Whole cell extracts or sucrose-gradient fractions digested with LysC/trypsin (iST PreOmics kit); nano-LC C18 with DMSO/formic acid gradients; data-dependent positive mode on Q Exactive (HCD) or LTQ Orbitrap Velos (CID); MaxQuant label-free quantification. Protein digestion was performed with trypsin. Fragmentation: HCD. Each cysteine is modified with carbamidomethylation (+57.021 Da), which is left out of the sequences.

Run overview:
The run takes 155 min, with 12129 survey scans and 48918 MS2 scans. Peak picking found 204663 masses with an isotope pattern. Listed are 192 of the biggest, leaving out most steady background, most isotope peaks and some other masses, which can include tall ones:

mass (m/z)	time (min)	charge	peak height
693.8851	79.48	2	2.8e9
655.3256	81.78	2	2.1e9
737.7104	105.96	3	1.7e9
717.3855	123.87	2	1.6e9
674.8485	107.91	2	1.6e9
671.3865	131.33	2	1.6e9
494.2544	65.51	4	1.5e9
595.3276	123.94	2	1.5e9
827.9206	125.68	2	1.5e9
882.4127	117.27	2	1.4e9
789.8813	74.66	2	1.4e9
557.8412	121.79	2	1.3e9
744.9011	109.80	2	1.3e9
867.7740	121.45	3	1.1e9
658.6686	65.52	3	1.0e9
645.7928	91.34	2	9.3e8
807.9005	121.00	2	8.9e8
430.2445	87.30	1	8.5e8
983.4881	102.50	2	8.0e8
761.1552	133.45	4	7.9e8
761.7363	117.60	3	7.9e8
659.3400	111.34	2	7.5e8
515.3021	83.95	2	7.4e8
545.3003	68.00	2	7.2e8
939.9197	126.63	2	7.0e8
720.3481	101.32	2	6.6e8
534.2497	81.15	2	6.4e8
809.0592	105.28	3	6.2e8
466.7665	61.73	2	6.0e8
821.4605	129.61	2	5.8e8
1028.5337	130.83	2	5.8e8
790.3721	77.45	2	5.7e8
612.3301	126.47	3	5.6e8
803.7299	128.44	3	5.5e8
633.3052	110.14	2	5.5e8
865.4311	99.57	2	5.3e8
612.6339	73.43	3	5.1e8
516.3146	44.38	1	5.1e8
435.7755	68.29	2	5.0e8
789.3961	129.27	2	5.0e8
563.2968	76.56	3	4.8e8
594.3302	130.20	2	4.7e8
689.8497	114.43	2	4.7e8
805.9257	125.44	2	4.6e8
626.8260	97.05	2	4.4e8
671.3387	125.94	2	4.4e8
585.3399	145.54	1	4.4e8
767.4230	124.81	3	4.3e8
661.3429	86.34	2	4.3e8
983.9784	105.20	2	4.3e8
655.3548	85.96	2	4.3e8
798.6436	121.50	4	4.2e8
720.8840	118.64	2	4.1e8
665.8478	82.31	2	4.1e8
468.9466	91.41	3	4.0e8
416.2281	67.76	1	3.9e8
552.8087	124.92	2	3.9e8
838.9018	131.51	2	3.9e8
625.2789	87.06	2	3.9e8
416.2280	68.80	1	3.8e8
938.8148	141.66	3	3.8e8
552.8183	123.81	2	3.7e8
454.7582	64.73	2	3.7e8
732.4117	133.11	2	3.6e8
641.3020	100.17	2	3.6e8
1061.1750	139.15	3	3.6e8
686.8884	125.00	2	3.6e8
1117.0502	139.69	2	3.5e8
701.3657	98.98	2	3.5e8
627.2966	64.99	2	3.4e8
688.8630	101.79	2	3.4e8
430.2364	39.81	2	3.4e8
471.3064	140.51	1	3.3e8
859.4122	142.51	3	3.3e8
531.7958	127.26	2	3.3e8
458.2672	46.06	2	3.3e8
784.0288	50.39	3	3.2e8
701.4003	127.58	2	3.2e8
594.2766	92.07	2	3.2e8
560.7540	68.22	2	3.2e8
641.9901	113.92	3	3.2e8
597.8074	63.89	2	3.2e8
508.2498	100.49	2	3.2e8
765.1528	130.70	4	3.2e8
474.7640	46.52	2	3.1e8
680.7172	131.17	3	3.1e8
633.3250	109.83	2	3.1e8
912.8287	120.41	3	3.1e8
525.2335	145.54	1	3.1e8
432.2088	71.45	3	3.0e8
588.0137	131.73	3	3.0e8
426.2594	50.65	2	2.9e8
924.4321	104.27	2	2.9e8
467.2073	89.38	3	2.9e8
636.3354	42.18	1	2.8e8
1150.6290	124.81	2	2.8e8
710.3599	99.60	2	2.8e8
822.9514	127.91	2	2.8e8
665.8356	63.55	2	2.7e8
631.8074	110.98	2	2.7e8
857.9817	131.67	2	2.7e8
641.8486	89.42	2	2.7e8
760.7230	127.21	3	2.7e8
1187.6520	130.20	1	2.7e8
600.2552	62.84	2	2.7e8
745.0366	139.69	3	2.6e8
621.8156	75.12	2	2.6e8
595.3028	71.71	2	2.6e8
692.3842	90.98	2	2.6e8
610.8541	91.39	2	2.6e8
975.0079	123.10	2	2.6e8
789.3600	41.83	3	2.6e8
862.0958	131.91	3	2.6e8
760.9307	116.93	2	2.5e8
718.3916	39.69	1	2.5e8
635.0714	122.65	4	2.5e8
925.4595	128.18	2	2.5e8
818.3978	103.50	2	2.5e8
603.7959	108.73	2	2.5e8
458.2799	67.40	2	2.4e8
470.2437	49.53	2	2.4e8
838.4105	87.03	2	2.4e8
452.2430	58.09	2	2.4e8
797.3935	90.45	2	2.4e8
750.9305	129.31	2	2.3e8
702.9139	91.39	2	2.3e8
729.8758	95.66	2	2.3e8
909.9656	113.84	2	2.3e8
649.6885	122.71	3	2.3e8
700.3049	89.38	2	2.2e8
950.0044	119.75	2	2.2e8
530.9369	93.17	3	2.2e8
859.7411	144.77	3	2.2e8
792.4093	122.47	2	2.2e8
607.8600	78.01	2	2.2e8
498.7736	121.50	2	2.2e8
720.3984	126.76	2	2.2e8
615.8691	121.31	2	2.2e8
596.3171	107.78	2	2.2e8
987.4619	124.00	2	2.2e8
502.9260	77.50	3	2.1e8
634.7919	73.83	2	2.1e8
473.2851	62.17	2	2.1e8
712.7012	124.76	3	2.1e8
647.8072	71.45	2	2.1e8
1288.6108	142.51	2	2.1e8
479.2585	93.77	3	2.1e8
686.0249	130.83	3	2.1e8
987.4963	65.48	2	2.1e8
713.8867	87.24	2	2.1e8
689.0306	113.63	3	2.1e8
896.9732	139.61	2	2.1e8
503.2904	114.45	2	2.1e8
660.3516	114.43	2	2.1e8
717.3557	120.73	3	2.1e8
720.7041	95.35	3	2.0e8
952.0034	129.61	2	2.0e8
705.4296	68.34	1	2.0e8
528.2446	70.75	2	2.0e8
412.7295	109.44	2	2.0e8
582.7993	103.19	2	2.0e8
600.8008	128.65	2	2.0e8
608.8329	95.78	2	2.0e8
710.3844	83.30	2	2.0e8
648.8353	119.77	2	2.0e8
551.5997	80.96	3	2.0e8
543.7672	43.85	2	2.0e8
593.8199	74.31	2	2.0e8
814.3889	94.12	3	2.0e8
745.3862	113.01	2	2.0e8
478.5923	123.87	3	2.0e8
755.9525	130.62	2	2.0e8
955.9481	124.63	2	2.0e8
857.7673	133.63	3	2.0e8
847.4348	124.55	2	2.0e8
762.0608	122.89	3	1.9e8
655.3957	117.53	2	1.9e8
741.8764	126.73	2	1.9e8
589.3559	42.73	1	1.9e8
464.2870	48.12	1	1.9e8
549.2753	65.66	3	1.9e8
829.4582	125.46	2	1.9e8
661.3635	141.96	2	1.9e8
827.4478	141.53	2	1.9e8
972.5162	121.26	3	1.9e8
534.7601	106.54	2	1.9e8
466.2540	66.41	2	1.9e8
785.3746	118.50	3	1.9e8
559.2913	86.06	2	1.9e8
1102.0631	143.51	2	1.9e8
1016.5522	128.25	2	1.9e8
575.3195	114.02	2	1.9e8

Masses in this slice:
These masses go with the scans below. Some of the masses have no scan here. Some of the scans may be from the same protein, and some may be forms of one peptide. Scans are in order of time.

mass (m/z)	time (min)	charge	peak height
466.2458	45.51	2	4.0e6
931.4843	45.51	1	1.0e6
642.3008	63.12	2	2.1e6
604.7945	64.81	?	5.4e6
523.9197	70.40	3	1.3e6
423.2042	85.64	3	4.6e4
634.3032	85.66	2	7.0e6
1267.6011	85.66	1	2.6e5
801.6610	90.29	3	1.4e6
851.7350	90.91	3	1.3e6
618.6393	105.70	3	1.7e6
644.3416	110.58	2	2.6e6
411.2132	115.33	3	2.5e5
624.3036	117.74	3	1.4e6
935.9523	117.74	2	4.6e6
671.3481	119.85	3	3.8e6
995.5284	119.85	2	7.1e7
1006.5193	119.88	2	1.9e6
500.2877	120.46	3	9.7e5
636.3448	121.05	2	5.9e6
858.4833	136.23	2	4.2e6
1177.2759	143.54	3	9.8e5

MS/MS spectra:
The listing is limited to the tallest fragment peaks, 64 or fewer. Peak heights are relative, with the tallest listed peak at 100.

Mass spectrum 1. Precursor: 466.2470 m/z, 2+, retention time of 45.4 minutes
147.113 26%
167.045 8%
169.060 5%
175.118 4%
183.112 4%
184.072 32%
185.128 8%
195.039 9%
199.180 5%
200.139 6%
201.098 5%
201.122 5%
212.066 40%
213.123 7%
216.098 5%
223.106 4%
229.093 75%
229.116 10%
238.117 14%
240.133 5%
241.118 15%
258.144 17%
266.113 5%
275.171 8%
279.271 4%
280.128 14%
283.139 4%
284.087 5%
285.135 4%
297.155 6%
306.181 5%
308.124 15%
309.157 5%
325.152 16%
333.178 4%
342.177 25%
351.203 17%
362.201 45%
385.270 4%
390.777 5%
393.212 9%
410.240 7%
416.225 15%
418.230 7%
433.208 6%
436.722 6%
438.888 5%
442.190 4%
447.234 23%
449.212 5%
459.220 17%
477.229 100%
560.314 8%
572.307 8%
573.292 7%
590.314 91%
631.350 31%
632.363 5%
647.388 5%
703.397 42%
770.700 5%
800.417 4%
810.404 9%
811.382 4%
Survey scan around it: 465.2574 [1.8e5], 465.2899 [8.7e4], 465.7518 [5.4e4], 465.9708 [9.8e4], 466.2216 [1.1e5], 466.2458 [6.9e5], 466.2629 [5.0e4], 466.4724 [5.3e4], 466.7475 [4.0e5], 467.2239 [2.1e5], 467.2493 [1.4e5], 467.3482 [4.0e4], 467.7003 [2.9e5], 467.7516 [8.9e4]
Fragment assignments:
147.113  y1 +K
275.171  y2 +Q
362.201  y3 +S
477.229  y4 +D
590.314  y5 +I
703.397  y6 +L
229.093  b2 +NN
342.177  b3 +L
258.144  y2-NH3
459.220  y4-H2O
572.307  y5-H2O
573.292  y5-NH3
800.417  y7-NH3
212.066  b2-NH3
325.152  b3-NH3
201.098  a2
216.098  internal SQ
Potential peptides:
- NNLIDSQK (99%)
Source protein: Ribose 5-phosphate isomerase B (rpiB, Q6MLK0)

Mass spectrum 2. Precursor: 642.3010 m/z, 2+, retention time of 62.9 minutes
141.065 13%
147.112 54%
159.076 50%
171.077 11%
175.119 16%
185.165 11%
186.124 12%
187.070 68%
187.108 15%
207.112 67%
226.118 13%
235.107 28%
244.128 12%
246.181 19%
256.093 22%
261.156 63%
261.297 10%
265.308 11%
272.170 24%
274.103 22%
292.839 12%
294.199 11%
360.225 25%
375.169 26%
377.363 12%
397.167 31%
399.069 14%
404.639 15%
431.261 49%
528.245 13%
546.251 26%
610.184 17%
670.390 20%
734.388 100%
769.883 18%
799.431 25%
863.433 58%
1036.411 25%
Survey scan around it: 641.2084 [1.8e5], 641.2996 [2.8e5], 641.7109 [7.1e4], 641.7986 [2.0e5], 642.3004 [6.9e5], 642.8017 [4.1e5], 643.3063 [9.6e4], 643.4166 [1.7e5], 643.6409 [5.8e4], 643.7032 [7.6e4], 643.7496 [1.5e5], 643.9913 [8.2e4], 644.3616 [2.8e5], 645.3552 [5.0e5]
Fragment assignments:
147.112  y1 +K
261.156  y2 +N
360.225  y3 +V
431.261  y4 +A
734.388  y7 +GM(ox)V
863.433  y8 +E
187.070  b2 +GE
274.103  b3 +S
244.128  y2-NH3
670.390  y7-CH4SO
799.431  y8-CH4SO
256.093  b3-H2O
159.076  a2
207.112  internal SF-CO
235.107  internal SF
375.169  internal GM(ox)VA
Potential peptides:
- GESFEGM(ox)VAVNK (99%)
Source protein: Probable cell wall hydrolase (cwlJ, Q6MP72)

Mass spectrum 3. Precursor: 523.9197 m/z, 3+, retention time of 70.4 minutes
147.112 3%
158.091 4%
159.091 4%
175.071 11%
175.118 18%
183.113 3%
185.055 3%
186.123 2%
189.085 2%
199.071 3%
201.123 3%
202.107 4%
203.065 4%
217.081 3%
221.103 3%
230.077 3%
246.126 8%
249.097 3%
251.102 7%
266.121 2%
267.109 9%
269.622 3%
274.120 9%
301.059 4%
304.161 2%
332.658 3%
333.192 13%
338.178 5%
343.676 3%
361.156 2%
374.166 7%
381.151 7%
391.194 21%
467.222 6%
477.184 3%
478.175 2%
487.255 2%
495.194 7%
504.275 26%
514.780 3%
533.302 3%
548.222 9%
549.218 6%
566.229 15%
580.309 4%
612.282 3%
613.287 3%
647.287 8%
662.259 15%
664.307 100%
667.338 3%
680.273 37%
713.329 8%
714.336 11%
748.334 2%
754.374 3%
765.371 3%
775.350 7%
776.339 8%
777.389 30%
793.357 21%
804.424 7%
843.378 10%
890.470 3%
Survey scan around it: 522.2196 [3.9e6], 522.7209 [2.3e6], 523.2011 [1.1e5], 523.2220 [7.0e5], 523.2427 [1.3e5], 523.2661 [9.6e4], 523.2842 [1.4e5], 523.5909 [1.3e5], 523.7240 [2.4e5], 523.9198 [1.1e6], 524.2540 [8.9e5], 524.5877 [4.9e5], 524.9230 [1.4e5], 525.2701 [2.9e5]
Fragment assignments:
175.118  y1 +R
304.161  y2 +E
391.194  y3 +S
504.275  y4 +L
664.307  y5 +C
332.658  y5 2+
777.389  y6 +L
890.470  y7 +I
267.109  b2 +EH
381.151  b3 +N
495.194  b4 +N
566.229  b5 +A
680.273  b6 +N
793.357  b7 +I
158.091  y1-NH3
374.166  y3-NH3
487.255  y4-NH3
647.287  y5-NH3
249.097  b2-H2O
477.184  b4-H2O
548.222  b5-H2O
662.259  b6-H2O
775.350  b7-H2O
776.339  b7-NH3
183.113  internal LS-H2O
189.085  internal SE-CO
199.071  internal SE-H2O
201.123  internal LS
217.081  internal SE
246.126  internal LC-CO
274.120  internal LC
361.156  internal CLS
Potential peptides:
- EHNNANILCLSER (70%)
- EHNNANIICLSER (25%)
The I/L forms fit the peaks equally well.
Source protein: Ribose 5-phosphate isomerase B (rpiB, Q6MLK0)

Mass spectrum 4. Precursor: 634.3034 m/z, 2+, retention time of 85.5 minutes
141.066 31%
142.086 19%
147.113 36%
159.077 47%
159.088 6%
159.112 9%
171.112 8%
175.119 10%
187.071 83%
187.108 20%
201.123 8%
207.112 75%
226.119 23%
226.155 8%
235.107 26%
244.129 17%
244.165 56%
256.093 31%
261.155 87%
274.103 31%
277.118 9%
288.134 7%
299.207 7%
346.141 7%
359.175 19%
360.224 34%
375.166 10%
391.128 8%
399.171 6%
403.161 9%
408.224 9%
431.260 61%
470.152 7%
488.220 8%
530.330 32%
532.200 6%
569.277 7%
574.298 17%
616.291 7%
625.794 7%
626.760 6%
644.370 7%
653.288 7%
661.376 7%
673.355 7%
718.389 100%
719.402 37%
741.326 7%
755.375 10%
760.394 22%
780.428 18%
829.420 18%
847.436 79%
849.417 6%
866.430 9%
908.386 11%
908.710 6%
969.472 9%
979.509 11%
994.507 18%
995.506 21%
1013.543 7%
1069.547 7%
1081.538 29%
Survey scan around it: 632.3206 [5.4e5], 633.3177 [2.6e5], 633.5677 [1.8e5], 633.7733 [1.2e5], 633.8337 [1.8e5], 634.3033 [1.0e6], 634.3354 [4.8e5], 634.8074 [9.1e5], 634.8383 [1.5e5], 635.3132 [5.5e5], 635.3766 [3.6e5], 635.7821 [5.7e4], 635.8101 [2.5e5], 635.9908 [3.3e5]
Relative to scan 2, this peptide measures about 16.00 Da lighter. Shared peaks include scan 2's b2, b3, y1, y2, y3 and y4. Moved by the same mass: scan 2's y7 to 718.389, y8 to 847.436.
Fragment assignments:
147.113  y1 +K
261.155  y2 +N
360.224  y3 +V
431.260  y4 +A
530.330  y5 +V
661.376  y6 +M
718.389  y7 +G
847.436  y8 +E
994.507  y9 +F
1081.538  y10 +S
187.071  b2 +GE
274.103  b3 +S
908.386  b9
244.129  y2-NH3
829.420  y8-H2O
256.093  b3-H2O
403.161  b4-H2O
532.200  b5-H2O
159.077  a2
625.794  prec-NH3 2+
171.112  internal VA
207.112  internal SF-CO
235.107  internal SF
277.118  internal FE
359.175  internal GMVA
995.506  y9 isotope
Potential peptides:
- GESFEGMVAVNK (99%)
Source protein: Probable cell wall hydrolase (cwlJ, Q6MP72)

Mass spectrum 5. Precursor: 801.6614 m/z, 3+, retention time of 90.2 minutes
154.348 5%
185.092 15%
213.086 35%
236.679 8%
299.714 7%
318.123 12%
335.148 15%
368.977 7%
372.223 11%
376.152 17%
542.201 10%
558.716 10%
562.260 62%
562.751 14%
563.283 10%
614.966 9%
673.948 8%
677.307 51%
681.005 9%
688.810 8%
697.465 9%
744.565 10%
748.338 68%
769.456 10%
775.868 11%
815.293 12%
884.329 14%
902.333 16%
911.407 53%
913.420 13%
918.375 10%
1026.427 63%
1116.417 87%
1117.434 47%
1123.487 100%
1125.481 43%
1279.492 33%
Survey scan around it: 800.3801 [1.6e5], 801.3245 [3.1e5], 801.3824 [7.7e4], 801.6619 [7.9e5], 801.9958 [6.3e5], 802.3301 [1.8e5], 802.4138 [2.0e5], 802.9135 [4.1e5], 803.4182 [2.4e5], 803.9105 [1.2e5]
Fragment assignments:
335.148  y2 +CR
677.307  y5 +DQV
748.338  y6 +A
911.407  y7 +Y
1026.427  y8 +D
1123.487  y9 +P
542.201  b5
815.293  b8 +SAD
902.333  b9 +S
1116.417  b11 +VD
558.716  b11 2+
1279.492  b12 +Y
318.123  y2-NH3
884.329  b9-H2O
185.092  internal PD-CO
213.086  internal PD
376.152  internal DYP
Potential peptides:
- DMGTHSADSVDYPDYADQVCR as its M+1 isotope (99%)
Source protein: Ribose 5-phosphate isomerase B (rpiB, Q6MLK0)

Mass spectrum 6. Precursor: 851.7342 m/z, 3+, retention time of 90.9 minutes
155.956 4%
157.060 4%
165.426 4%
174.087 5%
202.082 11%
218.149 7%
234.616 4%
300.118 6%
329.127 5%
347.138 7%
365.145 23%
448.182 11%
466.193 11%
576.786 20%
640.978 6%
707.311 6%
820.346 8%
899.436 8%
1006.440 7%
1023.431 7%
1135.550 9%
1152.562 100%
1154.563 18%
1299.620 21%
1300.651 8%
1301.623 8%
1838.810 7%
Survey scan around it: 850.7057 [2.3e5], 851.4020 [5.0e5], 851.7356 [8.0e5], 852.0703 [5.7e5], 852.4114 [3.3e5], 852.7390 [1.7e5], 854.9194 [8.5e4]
Fragment assignments:
218.149  y2 +AK
1152.562  y11
576.786  y11 2+
1299.620  y12 +F
202.082  b2 +NS
365.145  b3 +Y
466.193  b4 +T
347.138  b3-H2O
448.182  b4-H2O
174.087  a2
Potential peptides:
- NSYTLTTDGQTAFPGVSNHDVEAK as its M+1 isotope (90%)
Source protein: Outer membrane protein beta-barrel domain-containing protein (Bd3168, Q6MII9)

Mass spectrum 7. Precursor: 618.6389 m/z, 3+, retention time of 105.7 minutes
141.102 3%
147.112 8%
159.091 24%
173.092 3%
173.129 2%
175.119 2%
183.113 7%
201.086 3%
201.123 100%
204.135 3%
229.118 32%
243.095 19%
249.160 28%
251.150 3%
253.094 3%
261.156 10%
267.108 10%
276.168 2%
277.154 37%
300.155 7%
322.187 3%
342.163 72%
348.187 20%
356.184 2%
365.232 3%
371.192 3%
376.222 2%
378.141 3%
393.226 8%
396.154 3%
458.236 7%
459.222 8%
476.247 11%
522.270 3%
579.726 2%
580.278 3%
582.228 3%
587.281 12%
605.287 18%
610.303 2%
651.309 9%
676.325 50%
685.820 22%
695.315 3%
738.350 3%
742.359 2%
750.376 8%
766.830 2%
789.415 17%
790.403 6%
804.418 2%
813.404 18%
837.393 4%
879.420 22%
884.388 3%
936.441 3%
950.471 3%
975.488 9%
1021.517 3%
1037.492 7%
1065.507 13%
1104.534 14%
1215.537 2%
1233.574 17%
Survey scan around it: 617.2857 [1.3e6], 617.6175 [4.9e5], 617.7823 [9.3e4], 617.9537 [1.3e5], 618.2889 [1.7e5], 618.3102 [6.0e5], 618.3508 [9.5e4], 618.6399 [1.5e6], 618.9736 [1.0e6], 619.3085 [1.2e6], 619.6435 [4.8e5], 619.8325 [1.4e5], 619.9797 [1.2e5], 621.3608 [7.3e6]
Fragment assignments:
147.112  y1 +K
204.135  y2 +G
261.156  y3 +G
348.187  y4 +S
476.247  y5 +Q
605.287  y6 +E
676.325  y7 +A
789.415  y8 +L
975.488  y9 +W
1104.534  y10 +E
1233.574  y11 +E
685.820  y12 2+ +H
742.359  y13 2+ +I
813.404  y15 2+ +AA
229.118  b2 +DL
300.155  b3 +A
371.192  b4 +A
750.376  b7 +IHE
879.420  b8 +E
1065.507  b9 +W
458.236  y5-H2O
459.222  y5-NH3
587.281  y6-H2O
201.123  a2
173.092  internal AE-CO
201.086  internal AE
251.150  internal IH
267.108  internal HE
322.187  internal AIH
378.141  internal HEE-H2O
393.226  internal AAIH
396.154  internal HEE
582.228  internal HEEW
159.091  W immonium
Potential peptides:
- DLAAIHEEWLAEQSGGK (99%)
Source protein: Putative fibronectin/fibrinogen-binding protein (Bd1021, Q6MP44)

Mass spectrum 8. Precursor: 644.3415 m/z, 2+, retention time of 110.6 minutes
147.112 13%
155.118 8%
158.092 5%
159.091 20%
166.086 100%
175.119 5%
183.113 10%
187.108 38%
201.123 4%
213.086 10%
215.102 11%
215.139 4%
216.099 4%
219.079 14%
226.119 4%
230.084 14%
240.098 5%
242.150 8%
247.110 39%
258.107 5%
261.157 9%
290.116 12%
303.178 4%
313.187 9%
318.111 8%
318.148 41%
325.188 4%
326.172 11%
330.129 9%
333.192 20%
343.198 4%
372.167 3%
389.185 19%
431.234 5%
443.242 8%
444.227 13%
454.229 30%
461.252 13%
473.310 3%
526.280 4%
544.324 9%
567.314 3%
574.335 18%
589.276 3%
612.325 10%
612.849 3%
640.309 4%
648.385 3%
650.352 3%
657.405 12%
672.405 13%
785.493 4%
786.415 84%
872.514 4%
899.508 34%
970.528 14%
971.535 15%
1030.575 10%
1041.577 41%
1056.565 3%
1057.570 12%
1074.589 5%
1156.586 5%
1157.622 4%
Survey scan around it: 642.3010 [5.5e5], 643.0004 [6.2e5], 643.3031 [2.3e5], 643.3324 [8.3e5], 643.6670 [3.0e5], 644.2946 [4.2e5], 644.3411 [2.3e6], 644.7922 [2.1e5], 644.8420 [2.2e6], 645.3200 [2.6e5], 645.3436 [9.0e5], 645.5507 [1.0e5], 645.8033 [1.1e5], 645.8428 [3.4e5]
Fragment assignments:
147.112  y1 +K
333.192  y2 +W
461.252  y3 +Q
574.335  y4 +I
786.415  y6 +PD
899.508  y7 +L
970.528  y8 +A
1041.577  y9 +A
247.110  b2 +VM(ox)
318.148  b3 +A
389.185  b4 +A
443.242  y3-H2O
444.227  y3-NH3
183.113  b2-CH4SO
325.188  b4-CH4SO
650.352  b7-CH4SO
213.086  internal PD
219.079  internal M(ox)A
242.150  internal IQ
290.116  internal M(ox)AA
326.172  internal LPD
454.229  internal PDIQ
640.309  internal PDIQW
159.091  W immonium
971.535  y8 isotope
Potential peptides:
- VM(ox)AALPDIQWK (99%)
Source protein: Ribose 5-phosphate isomerase B (rpiB, Q6MLK0)

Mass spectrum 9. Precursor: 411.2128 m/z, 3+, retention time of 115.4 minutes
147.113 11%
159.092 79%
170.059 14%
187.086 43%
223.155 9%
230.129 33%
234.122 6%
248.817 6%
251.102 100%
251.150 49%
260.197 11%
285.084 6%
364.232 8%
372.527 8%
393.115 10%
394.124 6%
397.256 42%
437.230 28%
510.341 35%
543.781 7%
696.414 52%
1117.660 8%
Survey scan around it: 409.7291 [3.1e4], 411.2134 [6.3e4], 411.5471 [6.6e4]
Fragment assignments:
147.113  y1 +K
260.197  y2 +L
397.256  y3 +H
510.341  y4 +L
696.414  y5 +W
230.129  a2
223.155  internal LH-CO
251.150  internal LH
364.232  internal LHL
437.230  internal WLH
159.092  W immonium
Potential peptides:
- AWDYWLHLK (98%)
Source protein: Putative fibronectin/fibrinogen-binding protein (Bd1021, Q6MP44)

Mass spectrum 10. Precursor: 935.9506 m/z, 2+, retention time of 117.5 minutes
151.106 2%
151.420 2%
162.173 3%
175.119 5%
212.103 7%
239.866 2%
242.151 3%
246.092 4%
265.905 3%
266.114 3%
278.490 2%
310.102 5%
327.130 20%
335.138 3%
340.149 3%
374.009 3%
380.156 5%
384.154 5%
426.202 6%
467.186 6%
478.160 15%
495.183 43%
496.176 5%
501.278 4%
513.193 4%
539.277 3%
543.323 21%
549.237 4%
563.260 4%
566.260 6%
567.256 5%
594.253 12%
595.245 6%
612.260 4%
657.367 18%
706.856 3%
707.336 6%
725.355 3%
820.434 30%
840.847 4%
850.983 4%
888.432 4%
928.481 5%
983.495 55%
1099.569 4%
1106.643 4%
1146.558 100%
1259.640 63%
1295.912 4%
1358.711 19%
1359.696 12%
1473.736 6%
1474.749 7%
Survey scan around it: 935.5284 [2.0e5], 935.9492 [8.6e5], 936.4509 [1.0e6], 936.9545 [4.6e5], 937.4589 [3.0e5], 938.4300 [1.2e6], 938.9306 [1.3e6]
Fragment assignments:
175.119  y1 +R
543.323  y5
657.367  y6 +N
820.434  y7 +Y
983.495  y8 +Y
1146.558  y9 +Y
1259.640  y10 +I
1358.711  y11 +V
1473.736  y12 +D
513.193  b5
612.260  b6 +V
266.114  b3-H2O
380.156  b4-H2O
495.183  b5-H2O
594.253  b6-H2O
707.336  b7-H2O
212.103  internal PN
327.130  internal PND
384.154  internal GPND
1474.749  y12 isotope
Potential peptides:
- EGPNDVIYYYNPSIAR (99%)
Source protein: Probable cell wall hydrolase (cwlJ, Q6MP72)

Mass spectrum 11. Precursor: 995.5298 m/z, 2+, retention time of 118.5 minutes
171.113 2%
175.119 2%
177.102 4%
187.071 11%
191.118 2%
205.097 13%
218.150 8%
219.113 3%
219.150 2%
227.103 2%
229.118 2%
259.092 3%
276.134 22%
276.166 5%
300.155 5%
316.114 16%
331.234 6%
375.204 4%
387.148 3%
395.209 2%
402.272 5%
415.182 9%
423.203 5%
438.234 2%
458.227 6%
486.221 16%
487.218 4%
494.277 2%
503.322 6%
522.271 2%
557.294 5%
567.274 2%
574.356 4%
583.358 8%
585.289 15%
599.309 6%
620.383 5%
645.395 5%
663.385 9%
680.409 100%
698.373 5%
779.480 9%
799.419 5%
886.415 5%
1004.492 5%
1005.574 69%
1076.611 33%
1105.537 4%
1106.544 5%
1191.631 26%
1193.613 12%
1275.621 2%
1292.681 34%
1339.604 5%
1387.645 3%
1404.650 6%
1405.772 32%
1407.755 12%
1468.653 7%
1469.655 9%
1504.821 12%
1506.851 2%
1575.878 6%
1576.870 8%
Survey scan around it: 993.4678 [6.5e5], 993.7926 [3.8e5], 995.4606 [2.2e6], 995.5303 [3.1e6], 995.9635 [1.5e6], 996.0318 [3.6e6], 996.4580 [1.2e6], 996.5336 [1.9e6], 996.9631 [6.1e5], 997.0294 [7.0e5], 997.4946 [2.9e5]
Fragment assignments:
175.119  y1 +R
276.166  y2 +T
583.358  y5 +PPI
680.409  y6 +P
779.480  y7 +V
1005.574  y9 +PE
1076.611  y10 +A
1191.631  y11 +D
1292.681  y12 +T
1405.772  y13 +L
1575.878  y15 +AV
187.071  b2 +GE
316.114  b3 +E
415.182  b4 +V
486.221  b5 +A
585.289  b6 +V
698.373  b7 +L
799.419  b8 +T
663.385  y6-NH3
567.274  b6-H2O
458.227  a5
557.294  a6
171.113  internal VA
227.103  internal PE
229.118  internal EV
259.092  internal EE
300.155  internal EVA
1576.870  y15 isotope
Potential peptides:
- GEEVAVLTDAPEVPPPITR (99%)
Source protein: Copper-containing nitrite reductase (Bd2608, Q6MK08)
Likely co-fragmented peptide: GFAFVEM(ox)STDDEAATAIAK/2 at m/z 995.46, with b2 205.097, y2 218.150, b3 276.134, y3 331.234, y4 402.272, b4 423.203, y5 503.322, b5 522.271, y6 574.356, y7 645.395, y10 1004.492, y11 1105.537, y13 1339.604, y14 1468.653

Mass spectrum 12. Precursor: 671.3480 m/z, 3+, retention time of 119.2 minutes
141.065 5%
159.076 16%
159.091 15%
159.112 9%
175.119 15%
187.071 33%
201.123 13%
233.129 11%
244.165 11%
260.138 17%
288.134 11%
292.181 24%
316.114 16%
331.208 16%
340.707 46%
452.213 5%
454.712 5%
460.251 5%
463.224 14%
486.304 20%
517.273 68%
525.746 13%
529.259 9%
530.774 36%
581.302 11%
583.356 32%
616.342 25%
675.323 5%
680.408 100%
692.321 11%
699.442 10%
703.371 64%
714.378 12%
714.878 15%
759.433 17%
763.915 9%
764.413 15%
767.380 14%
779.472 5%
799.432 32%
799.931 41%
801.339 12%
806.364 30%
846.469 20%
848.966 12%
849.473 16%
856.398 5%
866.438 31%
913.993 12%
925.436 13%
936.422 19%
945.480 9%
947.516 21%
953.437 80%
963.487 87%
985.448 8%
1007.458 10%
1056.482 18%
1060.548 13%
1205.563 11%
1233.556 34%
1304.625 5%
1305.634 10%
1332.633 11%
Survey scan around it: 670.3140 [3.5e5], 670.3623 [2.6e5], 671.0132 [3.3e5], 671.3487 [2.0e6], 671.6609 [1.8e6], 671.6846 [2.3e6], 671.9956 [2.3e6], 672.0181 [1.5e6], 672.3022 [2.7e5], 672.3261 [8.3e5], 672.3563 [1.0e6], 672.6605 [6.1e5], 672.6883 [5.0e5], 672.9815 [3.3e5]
Relative to scan 11, this peptide measures about 21.98 Da heavier. Recurring here: that scan's b2, b3, b8, y1, y5, y6 and y7.
Fragment assignments:
175.119  y1 +R
486.304  y4 +PIT
583.356  y5 +P
292.181  y5 2+
680.408  y6 +P
340.707  y6 2+
779.472  y7 +V
714.378  y13 2+
763.915  y14 2+ +V
848.966  y16 2+ +VA
187.071  b2 +GE
316.114  b3 +E
799.432  b8
936.422  b9 +D(na)
1007.458  b10 +A
1233.556  b12 +PE
1332.633  b13 +V
159.076  a2
1205.563  a12
1304.625  a13
714.878  y13 2+ isotope
764.413  y14 2+ isotope
849.473  y16 2+ isotope
Potential peptides:
- GEEVAVLTDAPEVPPPITR plus a sodium ion in place of a proton (+21.982 Da), site not determined (90%)
Source protein: Copper-containing nitrite reductase (Bd2608, Q6MK08)

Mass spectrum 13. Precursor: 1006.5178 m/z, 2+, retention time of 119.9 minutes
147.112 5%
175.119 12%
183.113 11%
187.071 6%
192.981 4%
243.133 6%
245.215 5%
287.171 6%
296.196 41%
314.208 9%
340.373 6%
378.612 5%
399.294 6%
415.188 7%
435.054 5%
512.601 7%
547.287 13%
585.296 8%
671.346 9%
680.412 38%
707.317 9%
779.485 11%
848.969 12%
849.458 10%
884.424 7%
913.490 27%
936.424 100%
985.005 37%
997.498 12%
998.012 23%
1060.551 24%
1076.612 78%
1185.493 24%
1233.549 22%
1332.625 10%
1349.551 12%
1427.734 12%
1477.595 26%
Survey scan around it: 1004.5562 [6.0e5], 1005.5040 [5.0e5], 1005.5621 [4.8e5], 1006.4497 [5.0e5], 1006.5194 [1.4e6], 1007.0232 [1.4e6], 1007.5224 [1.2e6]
Fragment assignments:
175.119  y1 +R
680.412  y6
779.485  y7 +V
1076.612  y10 +APE
1427.734  y13 +LTD(na)
848.969  y16 2+ +VAV
913.490  y17 2+ +E
187.071  b2 +GE
415.188  b4 +EV
585.296  b6 +AV
936.424  b9 +LTD(na)
1233.549  b12 +APE
1332.625  b13 +V
997.498  prec-H2O 2+
998.012  prec-NH3 2+
296.196  internal VLT-H2O
314.208  internal VLT
Potential peptides:
- GEEVAVLTDAPEVPPPITR, carrying a sodium ion in place of a proton (+21.982 Da) at an undetermined site (40%)
Source protein: Copper-containing nitrite reductase (Bd2608, Q6MK08), if the peptide is right

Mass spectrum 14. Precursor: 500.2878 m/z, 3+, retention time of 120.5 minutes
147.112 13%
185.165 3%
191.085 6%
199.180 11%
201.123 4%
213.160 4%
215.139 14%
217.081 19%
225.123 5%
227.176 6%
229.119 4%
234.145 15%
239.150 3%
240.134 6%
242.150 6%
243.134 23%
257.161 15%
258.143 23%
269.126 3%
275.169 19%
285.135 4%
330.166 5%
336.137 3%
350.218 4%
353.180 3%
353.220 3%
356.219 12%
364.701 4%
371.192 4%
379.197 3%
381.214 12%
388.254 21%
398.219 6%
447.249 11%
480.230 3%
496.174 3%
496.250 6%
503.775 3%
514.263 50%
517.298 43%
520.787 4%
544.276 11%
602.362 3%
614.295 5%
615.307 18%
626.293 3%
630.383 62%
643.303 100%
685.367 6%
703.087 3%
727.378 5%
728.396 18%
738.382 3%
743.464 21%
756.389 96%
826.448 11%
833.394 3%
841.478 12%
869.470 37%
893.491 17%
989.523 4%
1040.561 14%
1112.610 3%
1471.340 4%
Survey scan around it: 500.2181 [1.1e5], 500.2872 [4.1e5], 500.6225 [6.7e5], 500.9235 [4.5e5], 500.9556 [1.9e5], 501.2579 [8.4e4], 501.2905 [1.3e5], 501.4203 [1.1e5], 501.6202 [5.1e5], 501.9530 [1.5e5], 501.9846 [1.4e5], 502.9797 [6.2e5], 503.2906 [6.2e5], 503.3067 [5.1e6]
Fragment assignments:
147.112  y1 +K
275.169  y2 +Q
388.254  y3 +I
517.298  y4 +E
630.383  y5 +I
743.464  y6 +L
514.263  b4
643.303  b5 +E
756.389  b6 +L
869.470  b7 +L
257.161  y2-H2O
258.143  y2-NH3
269.126  b2-NH3
496.250  b4-H2O
738.382  b6-H2O
615.307  a5
728.396  a6
841.478  a7
199.180  internal LL-CO
201.123  internal LD-CO
215.139  internal EL-CO
225.123  internal EL-H2O
227.176  internal LL
229.119  internal LD
242.150  internal IQ
243.134  internal EL
353.180  internal EIQ-H2O
356.219  internal ELL
371.192  internal EIQ
Potential peptides:
- ERLDELLIEIQK (99%)
Source protein: Putative fibronectin/fibrinogen-binding protein (Bd1021, Q6MP44)

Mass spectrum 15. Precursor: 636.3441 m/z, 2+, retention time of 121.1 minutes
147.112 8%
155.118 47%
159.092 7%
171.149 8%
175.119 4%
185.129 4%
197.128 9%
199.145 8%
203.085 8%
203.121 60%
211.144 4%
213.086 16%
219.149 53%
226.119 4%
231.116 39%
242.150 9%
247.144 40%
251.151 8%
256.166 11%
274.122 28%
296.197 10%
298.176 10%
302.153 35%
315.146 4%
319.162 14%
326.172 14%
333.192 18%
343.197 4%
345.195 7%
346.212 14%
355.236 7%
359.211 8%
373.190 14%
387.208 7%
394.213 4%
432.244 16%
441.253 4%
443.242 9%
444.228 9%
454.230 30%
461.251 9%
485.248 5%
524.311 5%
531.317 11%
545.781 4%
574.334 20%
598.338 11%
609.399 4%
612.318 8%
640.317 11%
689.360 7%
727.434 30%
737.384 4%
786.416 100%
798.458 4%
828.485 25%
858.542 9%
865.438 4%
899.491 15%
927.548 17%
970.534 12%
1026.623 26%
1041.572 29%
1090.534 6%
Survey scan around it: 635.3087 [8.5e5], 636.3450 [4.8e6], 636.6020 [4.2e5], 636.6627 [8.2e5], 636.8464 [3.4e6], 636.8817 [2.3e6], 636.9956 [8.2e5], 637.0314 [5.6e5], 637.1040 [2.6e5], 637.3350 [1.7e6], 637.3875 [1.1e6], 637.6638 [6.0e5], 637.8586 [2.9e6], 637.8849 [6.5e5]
Relative to scan 8, this peptide measures about 15.99 Da lighter. Recurring here: scan 8's y1, y2, y3, y4, y6, y7, y8 and y9. Shifted by that mass: scan 8's b2 to 231.116, b3 to 302.153, b4 to 373.190.
Fragment assignments:
147.112  y1 +K
333.192  y2 +W
461.251  y3 +Q
574.334  y4 +I
689.360  y5 +D
786.416  y6 +P
899.491  y7 +L
970.534  y8 +A
1041.572  y9 +A
231.116  b2 +VM
302.153  b3 +A
373.190  b4 +A
443.242  y3-H2O
444.228  y3-NH3
203.121  a2
345.195  a4
256.166  internal AAL
274.122  internal MAA
326.172  internal LPD
387.208  internal MAAL
454.230  internal PDIQ
159.092  W immonium
Potential peptides:
- VMAALPDIQWK (99%)
Source protein: Ribose 5-phosphate isomerase B (rpiB, Q6MLK0)

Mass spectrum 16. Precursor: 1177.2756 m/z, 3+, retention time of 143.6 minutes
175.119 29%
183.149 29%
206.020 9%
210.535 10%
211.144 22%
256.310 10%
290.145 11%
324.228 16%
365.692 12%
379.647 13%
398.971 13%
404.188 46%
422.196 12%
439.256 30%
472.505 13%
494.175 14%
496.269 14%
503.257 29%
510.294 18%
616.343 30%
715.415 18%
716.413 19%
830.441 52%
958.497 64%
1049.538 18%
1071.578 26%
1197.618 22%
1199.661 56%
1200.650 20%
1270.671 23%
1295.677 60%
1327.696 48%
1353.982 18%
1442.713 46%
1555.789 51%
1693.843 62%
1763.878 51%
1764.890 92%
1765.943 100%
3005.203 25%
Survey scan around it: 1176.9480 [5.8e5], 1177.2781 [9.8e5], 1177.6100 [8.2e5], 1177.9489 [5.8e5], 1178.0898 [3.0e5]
Fragment assignments:
175.119  y1 +R
290.145  y2 +D
404.188  y3 +N
503.257  y4 +V
616.343  y5 +L
715.415  y6 +V
830.441  y7 +D
958.497  y8 +Q
1071.578  y9 +L
1270.671  y11 +AQ
1327.696  y12 +G
1442.713  y13 +D
1555.789  y14 +L
1765.943  y16 +PI
1049.538  b9
1295.677  b11 +FV
1763.878  b15
183.149  internal PI-CO
211.144  internal PI
324.228  internal PIL
439.256  internal PILD
716.413  y6 isotope
1764.890  b15 isotope
Potential peptides:
- ALTQQELQHFVSYFAPILDGAQLQDVLVNDR as its M+1 isotope (99%)
Source protein: Putative fibronectin/fibrinogen-binding protein (Bd1021, Q6MP44)

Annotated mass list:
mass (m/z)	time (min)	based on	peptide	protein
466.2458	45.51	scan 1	NNLIDSQK	rpiB
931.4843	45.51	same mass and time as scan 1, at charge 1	NNLIDSQK	rpiB
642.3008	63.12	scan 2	GESFEGM(ox)VAVNK	cwlJ
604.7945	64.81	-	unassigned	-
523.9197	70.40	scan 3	EHNNANILCLSER (I or L uncertain)	rpiB
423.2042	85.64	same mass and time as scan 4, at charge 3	GESFEGMVAVNK	cwlJ
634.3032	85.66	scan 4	GESFEGMVAVNK	cwlJ
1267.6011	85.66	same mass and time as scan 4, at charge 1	GESFEGMVAVNK	cwlJ
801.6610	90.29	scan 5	DMGTHSADSVDYPDYADQVCR as its M+1 isotope	rpiB
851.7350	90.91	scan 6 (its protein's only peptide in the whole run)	NSYTLTTDGQTAFPGVSNHDVEAK as its M+1 isotope	Outer membrane protein beta-barrel domain-containing protein (Q6MII9) (rests on one peptide)
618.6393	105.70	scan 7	DLAAIHEEWLAEQSGGK	Putative fibronectin/fibrinogen-binding protein (Q6MP44)
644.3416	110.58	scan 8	VM(ox)AALPDIQWK	rpiB
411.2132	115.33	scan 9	AWDYWLHLK	Putative fibronectin/fibrinogen-binding protein (Q6MP44)
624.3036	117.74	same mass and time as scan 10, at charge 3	EGPNDVIYYYNPSIAR	cwlJ
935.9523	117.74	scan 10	EGPNDVIYYYNPSIAR	cwlJ
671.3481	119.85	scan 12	GEEVAVLTDAPEVPPPITR with a sodium ion in place of a proton (+21.982 Da); the site is not settled	Copper-containing nitrite reductase (Q6MK08)
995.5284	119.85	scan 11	GEEVAVLTDAPEVPPPITR	Copper-containing nitrite reductase (Q6MK08)
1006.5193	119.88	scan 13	GEEVAVLTDAPEVPPPITR plus a sodium ion in place of a proton (+21.982 Da), site not determined (only a guess)	Copper-containing nitrite reductase (Q6MK08), if the peptide is right
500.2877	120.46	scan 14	ERLDELLIEIQK	Putative fibronectin/fibrinogen-binding protein (Q6MP44)
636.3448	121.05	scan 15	VMAALPDIQWK	rpiB
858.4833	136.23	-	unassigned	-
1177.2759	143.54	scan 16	ALTQQELQHFVSYFAPILDGAQLQDVLVNDR as its M+1 isotope	Putative fibronectin/fibrinogen-binding protein (Q6MP44)

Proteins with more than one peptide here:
- Scans 1, 3, 5, 8 and 15: 4 peptides of Ribose 5-phosphate isomerase B (rpiB, Q6MLK0). These scans cover residues 18-49, 61-68 and 109-121 of its 158 residues.
- Scans 2, 4 and 10: 2 peptides of Probable cell wall hydrolase (cwlJ, Q6MP72). These scans cover residues 83-94 and 154-169 of its 221 residues.
- Scans 7, 9, 14 and 16: 4 peptides of Putative fibronectin/fibrinogen-binding protein (Bd1021, Q6MP44). These scans cover residues 3-33, 158-174, 267-278 and 333-341 of its 420 residues.